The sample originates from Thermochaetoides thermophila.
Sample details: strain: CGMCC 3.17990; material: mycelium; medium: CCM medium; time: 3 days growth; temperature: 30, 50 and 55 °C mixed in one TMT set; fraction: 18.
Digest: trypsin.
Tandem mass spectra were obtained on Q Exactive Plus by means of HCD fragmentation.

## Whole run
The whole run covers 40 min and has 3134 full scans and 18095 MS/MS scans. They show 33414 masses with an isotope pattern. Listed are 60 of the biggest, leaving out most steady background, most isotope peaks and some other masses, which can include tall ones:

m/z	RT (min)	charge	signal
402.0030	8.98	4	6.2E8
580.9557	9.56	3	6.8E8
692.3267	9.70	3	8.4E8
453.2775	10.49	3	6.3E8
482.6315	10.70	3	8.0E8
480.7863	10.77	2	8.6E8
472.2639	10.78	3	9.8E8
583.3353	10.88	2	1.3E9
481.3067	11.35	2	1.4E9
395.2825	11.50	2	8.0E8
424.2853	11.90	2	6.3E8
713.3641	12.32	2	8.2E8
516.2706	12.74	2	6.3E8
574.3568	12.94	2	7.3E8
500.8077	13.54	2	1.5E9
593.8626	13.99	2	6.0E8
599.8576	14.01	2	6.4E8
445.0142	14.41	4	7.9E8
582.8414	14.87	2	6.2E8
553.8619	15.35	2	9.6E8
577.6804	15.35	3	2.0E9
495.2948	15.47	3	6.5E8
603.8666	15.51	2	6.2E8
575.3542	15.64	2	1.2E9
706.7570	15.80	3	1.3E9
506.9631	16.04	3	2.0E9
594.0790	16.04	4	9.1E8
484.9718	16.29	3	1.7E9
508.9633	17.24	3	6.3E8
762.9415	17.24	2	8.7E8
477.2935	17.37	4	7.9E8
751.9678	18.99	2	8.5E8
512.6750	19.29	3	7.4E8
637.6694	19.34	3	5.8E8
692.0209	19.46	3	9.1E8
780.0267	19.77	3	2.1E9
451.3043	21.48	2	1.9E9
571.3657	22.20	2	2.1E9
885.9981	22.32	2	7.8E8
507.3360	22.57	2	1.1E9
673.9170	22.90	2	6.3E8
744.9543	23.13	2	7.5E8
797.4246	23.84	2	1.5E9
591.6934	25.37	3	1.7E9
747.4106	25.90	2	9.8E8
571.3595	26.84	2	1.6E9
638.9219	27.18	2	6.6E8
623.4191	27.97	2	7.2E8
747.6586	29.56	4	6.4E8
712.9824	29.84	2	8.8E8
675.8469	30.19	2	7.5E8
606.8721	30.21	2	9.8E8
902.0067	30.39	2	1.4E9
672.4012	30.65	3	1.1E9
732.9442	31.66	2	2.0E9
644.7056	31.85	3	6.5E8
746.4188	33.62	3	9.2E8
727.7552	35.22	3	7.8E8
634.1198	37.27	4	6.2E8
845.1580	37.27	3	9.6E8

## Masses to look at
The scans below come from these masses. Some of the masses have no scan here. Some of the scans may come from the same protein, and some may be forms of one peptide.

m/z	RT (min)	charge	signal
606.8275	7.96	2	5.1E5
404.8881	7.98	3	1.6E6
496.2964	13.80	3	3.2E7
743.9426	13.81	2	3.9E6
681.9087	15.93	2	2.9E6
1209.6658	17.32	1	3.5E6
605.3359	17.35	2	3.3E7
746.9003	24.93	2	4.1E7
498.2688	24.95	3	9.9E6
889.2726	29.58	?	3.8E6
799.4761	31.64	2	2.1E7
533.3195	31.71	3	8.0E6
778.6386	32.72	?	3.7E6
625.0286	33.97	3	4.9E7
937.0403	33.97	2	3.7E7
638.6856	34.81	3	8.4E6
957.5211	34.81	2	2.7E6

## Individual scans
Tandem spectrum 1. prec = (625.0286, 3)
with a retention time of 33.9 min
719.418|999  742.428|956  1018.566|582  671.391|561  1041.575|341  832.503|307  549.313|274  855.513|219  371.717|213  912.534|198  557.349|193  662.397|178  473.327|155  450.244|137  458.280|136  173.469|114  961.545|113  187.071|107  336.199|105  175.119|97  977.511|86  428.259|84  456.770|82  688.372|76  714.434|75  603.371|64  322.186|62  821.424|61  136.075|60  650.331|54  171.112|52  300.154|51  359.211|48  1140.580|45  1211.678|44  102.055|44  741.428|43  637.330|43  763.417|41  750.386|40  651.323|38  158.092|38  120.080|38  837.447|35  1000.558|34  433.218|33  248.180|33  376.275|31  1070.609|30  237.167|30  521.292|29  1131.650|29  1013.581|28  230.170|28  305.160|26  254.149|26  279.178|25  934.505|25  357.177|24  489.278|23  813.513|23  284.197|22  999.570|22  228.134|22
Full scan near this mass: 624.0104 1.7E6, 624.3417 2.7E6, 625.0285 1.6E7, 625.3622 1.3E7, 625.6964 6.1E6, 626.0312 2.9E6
Fragment annotation: 175.119 [y1]; 322.186 [y2]; 450.244 [y3]; 549.313 [y4]; 662.397 [y5]; 719.418 [y6]; 832.503 [y7]; 961.545 [y8]; 1018.566 [y9]; 1131.650 [y10]; 359.211 [b1]; 458.280 [b2]; 557.349 [b3]; 671.391 [b4]; 742.428 [b5]; 855.513 [b6]; 912.534 [b7]; 1041.575 [b8]; 1211.678 [b10]; 158.092 [y1-NH3]; 305.160 [y2-NH3]; 433.218 [y3-NH3]; 1000.558 [y9-H2O]; 714.434 [a5]; 1013.581 [a8]; 171.112 [int LG]; 187.071 [int GE]; 228.134 [int VQ]; 284.197 [int LGL]; 300.154 [int LGE]; 357.177 [int GELG]; 102.055 [imm E]; 120.080 [imm F]; 230.170 [intact tag]
Best match: (tmt)-EVVNALGELGLVQFR (confidence 99%)
Protein: V-type proton ATPase subunit a (CTHT_0006730, G0RYH7, Chaetomium thermophilum)
Probably co-isolated: (tmt)-IM(ox)LPLADALGAAVGASR/3 at m/z 624.36, with 489.278 [y5]; 603.371 [b3]; 688.372 [y8]; 813.513 [b5]; 999.570 [b7]; 1070.609 [b8]

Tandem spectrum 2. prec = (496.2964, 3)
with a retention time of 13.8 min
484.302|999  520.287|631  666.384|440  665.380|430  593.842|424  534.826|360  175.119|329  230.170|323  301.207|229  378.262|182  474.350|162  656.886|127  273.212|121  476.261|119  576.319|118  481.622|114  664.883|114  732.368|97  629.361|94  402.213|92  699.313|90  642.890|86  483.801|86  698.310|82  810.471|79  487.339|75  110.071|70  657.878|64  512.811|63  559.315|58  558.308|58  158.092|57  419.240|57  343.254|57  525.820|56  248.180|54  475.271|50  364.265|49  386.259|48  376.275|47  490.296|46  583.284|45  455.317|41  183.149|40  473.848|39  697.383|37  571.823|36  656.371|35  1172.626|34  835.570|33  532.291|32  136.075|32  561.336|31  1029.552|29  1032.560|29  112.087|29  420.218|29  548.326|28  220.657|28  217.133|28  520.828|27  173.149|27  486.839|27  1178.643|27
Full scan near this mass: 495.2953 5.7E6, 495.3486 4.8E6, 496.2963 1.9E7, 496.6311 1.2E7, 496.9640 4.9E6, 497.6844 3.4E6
Fragment annotation: 175.119 [y1]; 419.240 [y3]; 520.287 [y4]; 732.368 [y6]; 593.842 [y8++]; 301.207 [b1]; 378.262 [b3++]; 484.302 [b5++]; 534.826 [b6++]; 656.886 [b8++]; 158.092 [y1-NH3]; 402.213 [y3-NH3]; 525.820 [b6-H2O++]; 273.212 [a1]; 490.296 [prec-H2O+++]; 455.317 [int PK(tmt)]; 112.087 [imm R-NH3]; 230.170 [intact tag]
Best match: (tmt)-APK(tmt)PDTPFR (confidence 98%)
Protein: V-type proton ATPase subunit a (CTHT_0006730, G0RYH7, Chaetomium thermophilum)

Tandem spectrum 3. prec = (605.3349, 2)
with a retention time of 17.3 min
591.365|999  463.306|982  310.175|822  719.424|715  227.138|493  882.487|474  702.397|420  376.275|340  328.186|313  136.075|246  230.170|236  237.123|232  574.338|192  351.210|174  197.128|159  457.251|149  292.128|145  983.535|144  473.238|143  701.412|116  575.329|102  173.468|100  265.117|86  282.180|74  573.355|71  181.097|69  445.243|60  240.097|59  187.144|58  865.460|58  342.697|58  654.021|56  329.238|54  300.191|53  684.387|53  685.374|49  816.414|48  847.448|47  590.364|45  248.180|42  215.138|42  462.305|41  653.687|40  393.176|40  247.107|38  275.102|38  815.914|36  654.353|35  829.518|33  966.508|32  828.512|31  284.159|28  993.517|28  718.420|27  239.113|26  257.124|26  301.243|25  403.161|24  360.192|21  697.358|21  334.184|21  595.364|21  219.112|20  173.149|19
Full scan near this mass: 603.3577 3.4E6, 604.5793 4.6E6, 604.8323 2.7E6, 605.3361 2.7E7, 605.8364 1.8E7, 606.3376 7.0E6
Fragment annotation: 376.275 [y1]; 463.306 [y2]; 591.365 [y3]; 719.424 [y4]; 882.487 [y5]; 983.535 [y6]; 227.138 [b2]; 328.186 [b3]; 573.355 [y3-H2O]; 574.338 [y3-NH3]; 701.412 [y4-H2O]; 702.397 [y4-NH3]; 351.210 [y4-H2O++]; 865.460 [y5-NH3]; 966.508 [y6-NH3]; 310.175 [b3-H2O]; 473.238 [b4-H2O]; 300.191 [a3]; 187.144 [int LT-CO]; 197.128 [int LT-H2O]; 215.138 [int LT]; 237.123 [int TY-CO]; 247.107 [int TY-H2O]; 257.124 [int QQ]; 265.117 [int TY]; 292.128 [int YQ]; 393.176 [int TYQ]; 136.075 [imm Y]; 230.170 [intact tag]
Best match: (ac)-ALTYQQSK(tmt) (confidence 99%)
Protein: nitric oxide dioxygenase (CTHT_0058780, G0SCY1, Chaetomium thermophilum)

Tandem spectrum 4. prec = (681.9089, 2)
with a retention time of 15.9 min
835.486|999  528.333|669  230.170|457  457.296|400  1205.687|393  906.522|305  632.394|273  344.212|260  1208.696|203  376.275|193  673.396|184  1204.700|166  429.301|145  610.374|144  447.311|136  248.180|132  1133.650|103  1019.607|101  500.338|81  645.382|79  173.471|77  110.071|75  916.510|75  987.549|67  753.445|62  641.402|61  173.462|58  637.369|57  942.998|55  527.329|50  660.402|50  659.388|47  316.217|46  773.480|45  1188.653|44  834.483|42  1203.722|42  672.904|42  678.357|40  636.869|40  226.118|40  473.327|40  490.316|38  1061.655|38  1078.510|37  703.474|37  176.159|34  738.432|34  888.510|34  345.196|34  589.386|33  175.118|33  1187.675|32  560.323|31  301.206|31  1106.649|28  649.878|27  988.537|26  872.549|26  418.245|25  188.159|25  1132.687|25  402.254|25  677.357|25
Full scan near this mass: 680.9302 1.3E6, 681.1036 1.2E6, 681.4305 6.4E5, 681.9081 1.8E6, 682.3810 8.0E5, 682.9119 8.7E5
Fragment annotation: 376.275 [y1]; 447.311 [y2]; 610.374 [y3]; 738.432 [y4]; 835.486 [y5]; 418.245 [y5++]; 906.522 [y6]; 1019.607 [y7]; 344.212 [b1]; 457.296 [b2]; 528.333 [b3]; 753.445 [b5]; 916.510 [b6]; 987.549 [b7]; 316.217 [a1]; 429.301 [a2]; 500.338 [a3]; 888.510 [a6]; 672.904 [prec-H2O++]; 673.396 [prec-NH3++]; 226.118 [int PQ]; 230.170 [intact tag]
Best match: (tmt)-NLAPQYAK(tmt) (confidence 99%)
Protein: Tyrosine specific protein phosphatases domain-containing protein (CTHT_0038010, G0S893, Chaetomium thermophilum)

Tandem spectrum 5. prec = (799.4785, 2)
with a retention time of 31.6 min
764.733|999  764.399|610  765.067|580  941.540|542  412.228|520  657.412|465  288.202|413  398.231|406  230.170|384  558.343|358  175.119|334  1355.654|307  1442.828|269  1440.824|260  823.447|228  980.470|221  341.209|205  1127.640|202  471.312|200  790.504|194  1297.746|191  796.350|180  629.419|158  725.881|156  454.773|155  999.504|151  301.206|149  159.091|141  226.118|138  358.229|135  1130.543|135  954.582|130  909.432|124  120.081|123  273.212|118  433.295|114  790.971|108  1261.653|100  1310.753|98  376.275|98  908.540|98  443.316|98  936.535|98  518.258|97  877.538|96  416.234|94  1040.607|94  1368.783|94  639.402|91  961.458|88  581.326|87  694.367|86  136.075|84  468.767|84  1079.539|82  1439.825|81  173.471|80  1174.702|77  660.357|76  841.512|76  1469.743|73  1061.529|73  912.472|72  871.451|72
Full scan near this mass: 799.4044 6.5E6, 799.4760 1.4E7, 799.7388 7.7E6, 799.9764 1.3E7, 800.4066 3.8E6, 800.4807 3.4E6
Fragment annotation: 175.119 [y1]; 288.202 [y2]; 941.540 [y8]; 1040.607 [y9]; 1127.640 [y10]; 1297.746 [y12]; 301.206 [b1]; 358.229 [b2]; 471.312 [b3]; 558.343 [b4]; 657.412 [b5]; 954.582 [b8]; 1310.753 [b11]; 639.402 [b5-H2O]; 273.212 [a1]; 443.316 [a3]; 629.419 [a5]; 230.170 [intact tag]
Best match: (tmt)-AGLSVPSIINEIR (confidence 99%)
Protein: V-type proton ATPase subunit a (CTHT_0006730, G0RYH7, Chaetomium thermophilum)

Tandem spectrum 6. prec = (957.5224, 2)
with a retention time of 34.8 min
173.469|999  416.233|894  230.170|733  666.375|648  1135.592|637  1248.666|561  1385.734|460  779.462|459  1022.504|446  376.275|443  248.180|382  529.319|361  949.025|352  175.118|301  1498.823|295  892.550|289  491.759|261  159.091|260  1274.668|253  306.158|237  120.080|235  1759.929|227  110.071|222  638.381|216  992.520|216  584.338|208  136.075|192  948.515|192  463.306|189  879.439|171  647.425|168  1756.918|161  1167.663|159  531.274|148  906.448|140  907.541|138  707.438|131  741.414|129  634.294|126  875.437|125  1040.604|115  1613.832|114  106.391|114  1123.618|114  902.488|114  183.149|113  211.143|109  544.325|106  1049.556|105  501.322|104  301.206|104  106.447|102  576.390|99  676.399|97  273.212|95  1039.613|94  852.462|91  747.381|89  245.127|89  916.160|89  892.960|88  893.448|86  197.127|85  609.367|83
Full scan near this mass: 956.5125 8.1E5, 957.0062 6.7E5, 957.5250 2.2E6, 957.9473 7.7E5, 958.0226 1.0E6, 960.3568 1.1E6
Fragment annotation: 175.118 [y1]; 306.158 [y2]; 634.294 [y5]; 747.381 [y6]; 875.437 [y7]; 1022.504 [y8]; 1135.592 [y9]; 1248.666 [y10]; 1385.734 [y11]; 1498.823 [y12]; 1613.832 [y13]; 301.206 [b1]; 416.233 [b2]; 529.319 [b3]; 666.375 [b4]; 779.462 [b5]; 892.550 [b6]; 1039.613 [b7]; 1167.663 [b8]; 584.338 [b8++]; 676.399 [b10++]; 273.212 [a1]; 501.322 [a3]; 638.381 [a4]; 948.515 [prec-H2O++]; 110.071 [imm H]; 120.080 [imm F]; 230.170 [intact tag]
Best match: (tmt)-ADLHLLFQIAQEMR (confidence 99%)
Protein: Pyrimidine-specific carbamoyl phosphate synthase-aspartate carbamoyl transferase (CTHT_0032600, G0S583, Chaetomium thermophilum)

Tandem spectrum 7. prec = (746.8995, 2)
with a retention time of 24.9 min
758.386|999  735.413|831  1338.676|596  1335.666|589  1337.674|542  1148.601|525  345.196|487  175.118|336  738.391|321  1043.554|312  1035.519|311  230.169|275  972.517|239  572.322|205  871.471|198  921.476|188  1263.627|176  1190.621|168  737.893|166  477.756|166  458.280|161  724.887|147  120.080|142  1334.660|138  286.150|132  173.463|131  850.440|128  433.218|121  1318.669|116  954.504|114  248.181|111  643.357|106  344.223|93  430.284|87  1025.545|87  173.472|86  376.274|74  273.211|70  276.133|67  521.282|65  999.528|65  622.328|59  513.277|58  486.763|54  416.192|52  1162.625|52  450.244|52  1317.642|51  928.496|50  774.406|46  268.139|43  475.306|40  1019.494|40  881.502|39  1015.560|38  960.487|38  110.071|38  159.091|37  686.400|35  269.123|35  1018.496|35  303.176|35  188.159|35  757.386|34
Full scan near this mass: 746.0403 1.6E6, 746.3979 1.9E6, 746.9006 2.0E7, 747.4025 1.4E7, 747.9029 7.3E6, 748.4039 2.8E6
Fragment annotation: 175.118 [y1]; 303.176 [y2]; 450.244 [y3]; 521.282 [y4]; 622.328 [y5]; 735.413 [y6]; 850.440 [y7]; 921.476 [y8]; 1035.519 [y9]; 1148.601 [y10]; 345.196 [b1]; 458.280 [b2]; 572.322 [b3]; 643.357 [b4]; 758.386 [b5]; 871.471 [b6]; 972.517 [b7]; 1043.554 [b8]; 1190.621 [b9]; 1318.669 [b10]; 286.150 [y2-NH3]; 433.218 [y3-NH3]; 1018.496 [y9-NH3]; 954.504 [b7-H2O]; 1025.545 [b8-H2O]; 430.284 [a2]; 1015.560 [a8]; 1162.625 [a9]; 737.893 [prec-H2O++]; 738.391 [prec-NH3++]; 276.133 [int FQ]; 120.080 [imm F]; 230.169 [intact tag]; 1019.494 [y9-NH3 13C]
Best match: (tmt)-DLNADLTAFQR (confidence 99%)
Protein: V-type proton ATPase subunit a (CTHT_0006730, G0RYH7, Chaetomium thermophilum)

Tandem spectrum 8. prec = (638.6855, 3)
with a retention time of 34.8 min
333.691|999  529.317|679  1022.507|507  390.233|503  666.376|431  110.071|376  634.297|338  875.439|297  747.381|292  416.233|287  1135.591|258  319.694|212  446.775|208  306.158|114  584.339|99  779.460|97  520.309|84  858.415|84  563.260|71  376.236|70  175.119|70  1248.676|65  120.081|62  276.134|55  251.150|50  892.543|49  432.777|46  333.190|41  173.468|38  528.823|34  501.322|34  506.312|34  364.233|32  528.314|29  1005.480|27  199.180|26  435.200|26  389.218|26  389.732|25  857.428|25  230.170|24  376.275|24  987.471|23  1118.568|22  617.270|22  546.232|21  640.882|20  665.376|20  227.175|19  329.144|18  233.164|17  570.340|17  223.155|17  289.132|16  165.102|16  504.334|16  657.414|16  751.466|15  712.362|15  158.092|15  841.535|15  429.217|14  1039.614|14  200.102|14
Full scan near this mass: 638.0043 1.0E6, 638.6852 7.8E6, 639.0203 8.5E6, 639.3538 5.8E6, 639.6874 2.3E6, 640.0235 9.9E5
The same neutral mass as scan 6, in a different charge state and at about the same time. Shared peaks include scan 6's y1, y2, y5, y6, y7, y8, y9 and y10.
Fragment annotation: 175.119 [y1]; 306.158 [y2]; 435.200 [y3]; 563.260 [y4]; 634.297 [y5]; 747.381 [y6]; 875.439 [y7]; 1022.507 [y8]; 1135.591 [y9]; 1248.676 [y10]; 416.233 [b2]; 529.317 [b3]; 666.376 [b4]; 333.691 [b4++]; 779.460 [b5]; 390.233 [b5++]; 892.543 [b6]; 446.775 [b6++]; 1039.614 [b7]; 520.309 [b7++]; 584.339 [b8++]; 640.882 [b9++]; 158.092 [y1-NH3]; 289.132 [y2-NH3]; 546.232 [y4-NH3]; 617.270 [y5-NH3]; 857.428 [y7-H2O]; 858.415 [y7-NH3]; 429.217 [y7-H2O++]; 1005.480 [y8-NH3]; 1118.568 [y9-NH3]; 501.322 [a3]; 751.466 [a5]; 199.180 [int LL-CO]; 200.102 [int AQ]; 223.155 [int LH-CO]; 227.175 [int LL]; 251.150 [int LH]; 276.134 [int FQ]; 329.144 [int AQE]; 364.233 [int LHL]; 389.218 [int LFQ]; 110.071 [imm H]; 120.081 [imm F]; 230.170 [intact tag]
Best match: (tmt)-ADLHLLFQIAQEMR (confidence 99%)
Protein: Pyrimidine-specific carbamoyl phosphate synthase-aspartate carbamoyl transferase (CTHT_0032600, G0S583, Chaetomium thermophilum)

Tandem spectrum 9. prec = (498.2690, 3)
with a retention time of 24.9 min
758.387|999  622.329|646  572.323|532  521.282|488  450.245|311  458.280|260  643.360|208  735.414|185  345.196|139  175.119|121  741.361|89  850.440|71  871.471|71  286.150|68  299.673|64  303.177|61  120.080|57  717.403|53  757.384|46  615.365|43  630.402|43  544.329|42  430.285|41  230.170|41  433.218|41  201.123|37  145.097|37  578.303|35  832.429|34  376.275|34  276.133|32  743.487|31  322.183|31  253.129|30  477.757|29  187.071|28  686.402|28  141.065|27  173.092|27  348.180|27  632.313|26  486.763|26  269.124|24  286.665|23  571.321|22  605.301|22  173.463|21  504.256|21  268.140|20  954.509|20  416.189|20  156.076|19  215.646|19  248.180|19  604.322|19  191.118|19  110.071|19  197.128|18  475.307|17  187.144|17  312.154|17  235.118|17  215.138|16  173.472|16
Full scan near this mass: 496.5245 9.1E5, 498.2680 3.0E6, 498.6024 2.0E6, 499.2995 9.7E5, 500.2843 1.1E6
Same neutral mass as scan 7, at another charge and at about the same time. Recurring here: that scan's b6, y1, y2, y3, y4, y5, y6 and y7.
Fragment annotation: 175.119 [y1]; 303.177 [y2]; 450.245 [y3]; 521.282 [y4]; 622.329 [y5]; 735.414 [y6]; 850.440 [y7]; 345.196 [b1]; 458.280 [b2]; 572.323 [b3]; 643.360 [b4]; 758.387 [b5]; 871.471 [b6]; 286.150 [y2-NH3]; 433.218 [y3-NH3]; 504.256 [y4-NH3]; 604.322 [y5-H2O]; 605.301 [y5-NH3]; 717.403 [y6-H2O]; 832.429 [y7-H2O]; 741.361 [b5-NH3]; 954.509 [b7-H2O]; 430.285 [a2]; 544.329 [a3]; 615.365 [a4]; 145.097 [int TA-CO]; 173.092 [int TA]; 187.071 [int AD]; 187.144 [int LT-CO]; 197.128 [int LT-H2O]; 215.138 [int LT]; 276.133 [int FQ]; 120.080 [imm F]; 230.170 [intact tag]
Best match: (tmt)-DLNADLTAFQR (confidence 99%)
Protein: V-type proton ATPase subunit a (CTHT_0006730, G0RYH7, Chaetomium thermophilum)

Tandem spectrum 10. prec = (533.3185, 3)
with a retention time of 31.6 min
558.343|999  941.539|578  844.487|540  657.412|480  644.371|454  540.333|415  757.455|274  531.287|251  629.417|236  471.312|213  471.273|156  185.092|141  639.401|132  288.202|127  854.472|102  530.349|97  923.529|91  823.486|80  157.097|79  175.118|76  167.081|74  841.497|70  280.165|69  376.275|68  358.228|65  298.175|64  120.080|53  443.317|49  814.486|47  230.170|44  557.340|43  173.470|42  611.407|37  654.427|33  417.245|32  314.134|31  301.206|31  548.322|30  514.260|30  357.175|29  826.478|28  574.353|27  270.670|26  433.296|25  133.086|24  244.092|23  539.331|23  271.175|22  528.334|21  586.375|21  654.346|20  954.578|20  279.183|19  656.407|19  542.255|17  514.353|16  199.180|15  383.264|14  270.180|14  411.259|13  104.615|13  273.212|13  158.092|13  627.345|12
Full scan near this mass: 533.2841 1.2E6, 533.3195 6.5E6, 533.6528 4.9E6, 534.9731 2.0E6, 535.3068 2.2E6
The same neutral mass as scan 5, at another charge and at about the same time. Recurring here: that scan's b2, b3, b4, b5, b8, y1, y2 and y8.
Fragment annotation: 175.118 [y1]; 288.202 [y2]; 417.245 [y3]; 531.287 [y4]; 644.371 [y5]; 757.455 [y6]; 844.487 [y7]; 941.539 [y8]; 471.273 [y8++]; 301.206 [b1]; 358.228 [b2]; 471.312 [b3]; 558.343 [b4]; 657.412 [b5]; 841.497 [b7]; 954.578 [b8]; 158.092 [y1-NH3]; 271.175 [y2-NH3]; 514.260 [y4-NH3]; 627.345 [y5-NH3]; 826.478 [y7-H2O]; 923.529 [y8-H2O]; 540.333 [b4-H2O]; 639.401 [b5-H2O]; 823.486 [b7-H2O]; 273.212 [a1]; 443.317 [a3]; 530.349 [a4]; 629.417 [a5]; 157.097 [int PS-CO]; 167.081 [int PS-H2O]; 185.092 [int PS]; 244.092 [int NE]; 280.165 [int PSI-H2O]; 298.175 [int PSI]; 357.175 [int INE]; 411.259 [int PSII]; 654.346 [int PSIINE]; 230.170 [intact tag]
Best match: (tmt)-AGLSVPSIINEIR (confidence 99%)
Protein: V-type proton ATPase subunit a (CTHT_0006730, G0RYH7, Chaetomium thermophilum)

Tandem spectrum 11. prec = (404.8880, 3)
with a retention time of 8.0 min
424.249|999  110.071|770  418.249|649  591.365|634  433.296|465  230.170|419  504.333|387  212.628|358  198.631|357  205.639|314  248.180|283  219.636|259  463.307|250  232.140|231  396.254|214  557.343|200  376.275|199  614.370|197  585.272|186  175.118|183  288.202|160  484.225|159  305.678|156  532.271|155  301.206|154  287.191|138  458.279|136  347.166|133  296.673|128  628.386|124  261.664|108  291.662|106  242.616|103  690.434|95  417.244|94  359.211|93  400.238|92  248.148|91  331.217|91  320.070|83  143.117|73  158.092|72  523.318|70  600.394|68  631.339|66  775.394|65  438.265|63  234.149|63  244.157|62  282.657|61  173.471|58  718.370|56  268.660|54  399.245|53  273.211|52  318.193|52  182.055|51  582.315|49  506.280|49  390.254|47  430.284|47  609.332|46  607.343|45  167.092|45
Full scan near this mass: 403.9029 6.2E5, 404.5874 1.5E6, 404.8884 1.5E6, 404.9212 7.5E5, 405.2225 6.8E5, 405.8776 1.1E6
Fragment annotation: 175.118 [y1]; 288.202 [y2]; 417.244 [y3]; 532.271 [y4]; 631.339 [y5]; 718.370 [y6]; 775.394 [y7]; 301.206 [b1]; 438.265 [b2]; 219.636 [b2++]; 248.148 [b3++]; 582.315 [b4]; 291.662 [b4++]; 158.092 [y1-NH3]; 282.657 [b4-H2O++]; 273.211 [a1]; 110.071 [imm H]; 230.170 [intact tag]
Best match: (tmt)-AHGSVDEIR (confidence 99%)
Protein: V-type proton ATPase subunit a (CTHT_0006730, G0RYH7, Chaetomium thermophilum)

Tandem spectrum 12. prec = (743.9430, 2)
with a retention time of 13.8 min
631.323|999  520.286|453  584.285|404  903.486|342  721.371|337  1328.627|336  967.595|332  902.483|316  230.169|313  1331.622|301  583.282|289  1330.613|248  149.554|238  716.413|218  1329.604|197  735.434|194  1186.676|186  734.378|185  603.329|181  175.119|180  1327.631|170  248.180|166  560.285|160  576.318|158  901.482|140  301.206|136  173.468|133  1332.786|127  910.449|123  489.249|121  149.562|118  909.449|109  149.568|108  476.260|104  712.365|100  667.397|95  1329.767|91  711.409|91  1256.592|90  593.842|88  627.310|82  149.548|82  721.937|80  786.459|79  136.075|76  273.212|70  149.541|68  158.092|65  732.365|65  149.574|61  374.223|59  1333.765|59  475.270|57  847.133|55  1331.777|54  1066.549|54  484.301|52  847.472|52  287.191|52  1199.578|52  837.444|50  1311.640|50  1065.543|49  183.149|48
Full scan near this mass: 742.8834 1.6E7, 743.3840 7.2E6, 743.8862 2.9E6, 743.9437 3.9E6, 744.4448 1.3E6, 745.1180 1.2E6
The same neutral mass as scan 2, in a different charge state and at about the same time. Shared peaks include that scan's b1, b5++, y1, y4, y6 and y8++.
Fragment annotation: 175.119 [y1]; 520.286 [y4]; 732.365 [y6]; 1186.676 [y8]; 593.842 [y8++]; 301.206 [b1]; 967.595 [b5]; 484.301 [b5++]; 158.092 [y1-NH3]; 273.212 [a1]; 735.434 [prec-NH3++]; 230.169 [intact tag]
Best match: (tmt)-APK(tmt)PDTPFR (confidence 95%)
Protein: V-type proton ATPase subunit a (CTHT_0006730, G0RYH7, Chaetomium thermophilum)
Probably co-isolated: (tmt)-GSTTPIDYTGSR/2 at m/z 742.38, with 374.223 [b2]; 475.270 [b3]; 576.318 [b4]; 583.282 [y5]; 786.459 [b6]; 901.482 [b7]

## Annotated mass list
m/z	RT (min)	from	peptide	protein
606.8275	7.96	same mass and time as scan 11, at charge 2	(tmt)-AHGSVDEIR	V-type proton ATPase subunit a (G0RYH7)
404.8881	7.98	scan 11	(tmt)-AHGSVDEIR	V-type proton ATPase subunit a (G0RYH7)
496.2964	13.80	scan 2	(tmt)-APK(tmt)PDTPFR	V-type proton ATPase subunit a (G0RYH7)
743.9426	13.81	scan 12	(tmt)-APK(tmt)PDTPFR	V-type proton ATPase subunit a (G0RYH7)
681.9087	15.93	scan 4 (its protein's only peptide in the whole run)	(tmt)-NLAPQYAK(tmt)	Tyrosine specific protein phosphatases domain-containing protein (G0S893) (rests on one peptide)
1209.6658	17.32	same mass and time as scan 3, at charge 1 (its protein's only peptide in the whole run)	(ac)-ALTYQQSK(tmt)	nitric oxide dioxygenase (G0SCY1) (rests on one peptide)
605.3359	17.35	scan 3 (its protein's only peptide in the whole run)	(ac)-ALTYQQSK(tmt)	nitric oxide dioxygenase (G0SCY1) (rests on one peptide)
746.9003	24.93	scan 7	(tmt)-DLNADLTAFQR	V-type proton ATPase subunit a (G0RYH7)
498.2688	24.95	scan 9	(tmt)-DLNADLTAFQR	V-type proton ATPase subunit a (G0RYH7)
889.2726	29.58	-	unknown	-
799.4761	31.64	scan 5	(tmt)-AGLSVPSIINEIR	V-type proton ATPase subunit a (G0RYH7)
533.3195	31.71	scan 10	(tmt)-AGLSVPSIINEIR	V-type proton ATPase subunit a (G0RYH7)
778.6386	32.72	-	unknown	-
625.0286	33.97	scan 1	(tmt)-EVVNALGELGLVQFR	V-type proton ATPase subunit a (G0RYH7)
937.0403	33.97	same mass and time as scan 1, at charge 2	(tmt)-EVVNALGELGLVQFR	V-type proton ATPase subunit a (G0RYH7)
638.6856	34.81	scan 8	(tmt)-ADLHLLFQIAQEMR	Pyrimidine-specific carbamoyl phosphate synthase-aspartate carbamoyl transferase (G0S583)
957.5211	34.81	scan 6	(tmt)-ADLHLLFQIAQEMR	Pyrimidine-specific carbamoyl phosphate synthase-aspartate carbamoyl transferase (G0S583)

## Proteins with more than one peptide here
- Scans 1, 2, 5, 7, 9, 10, 11 and 12: 5 peptides of V-type proton ATPase subunit a (CTHT_0006730, G0RYH7, Chaetomium thermophilum). These scans cover residues 2-10, 28-53, 149-157 and 368-380 of its 878 residues.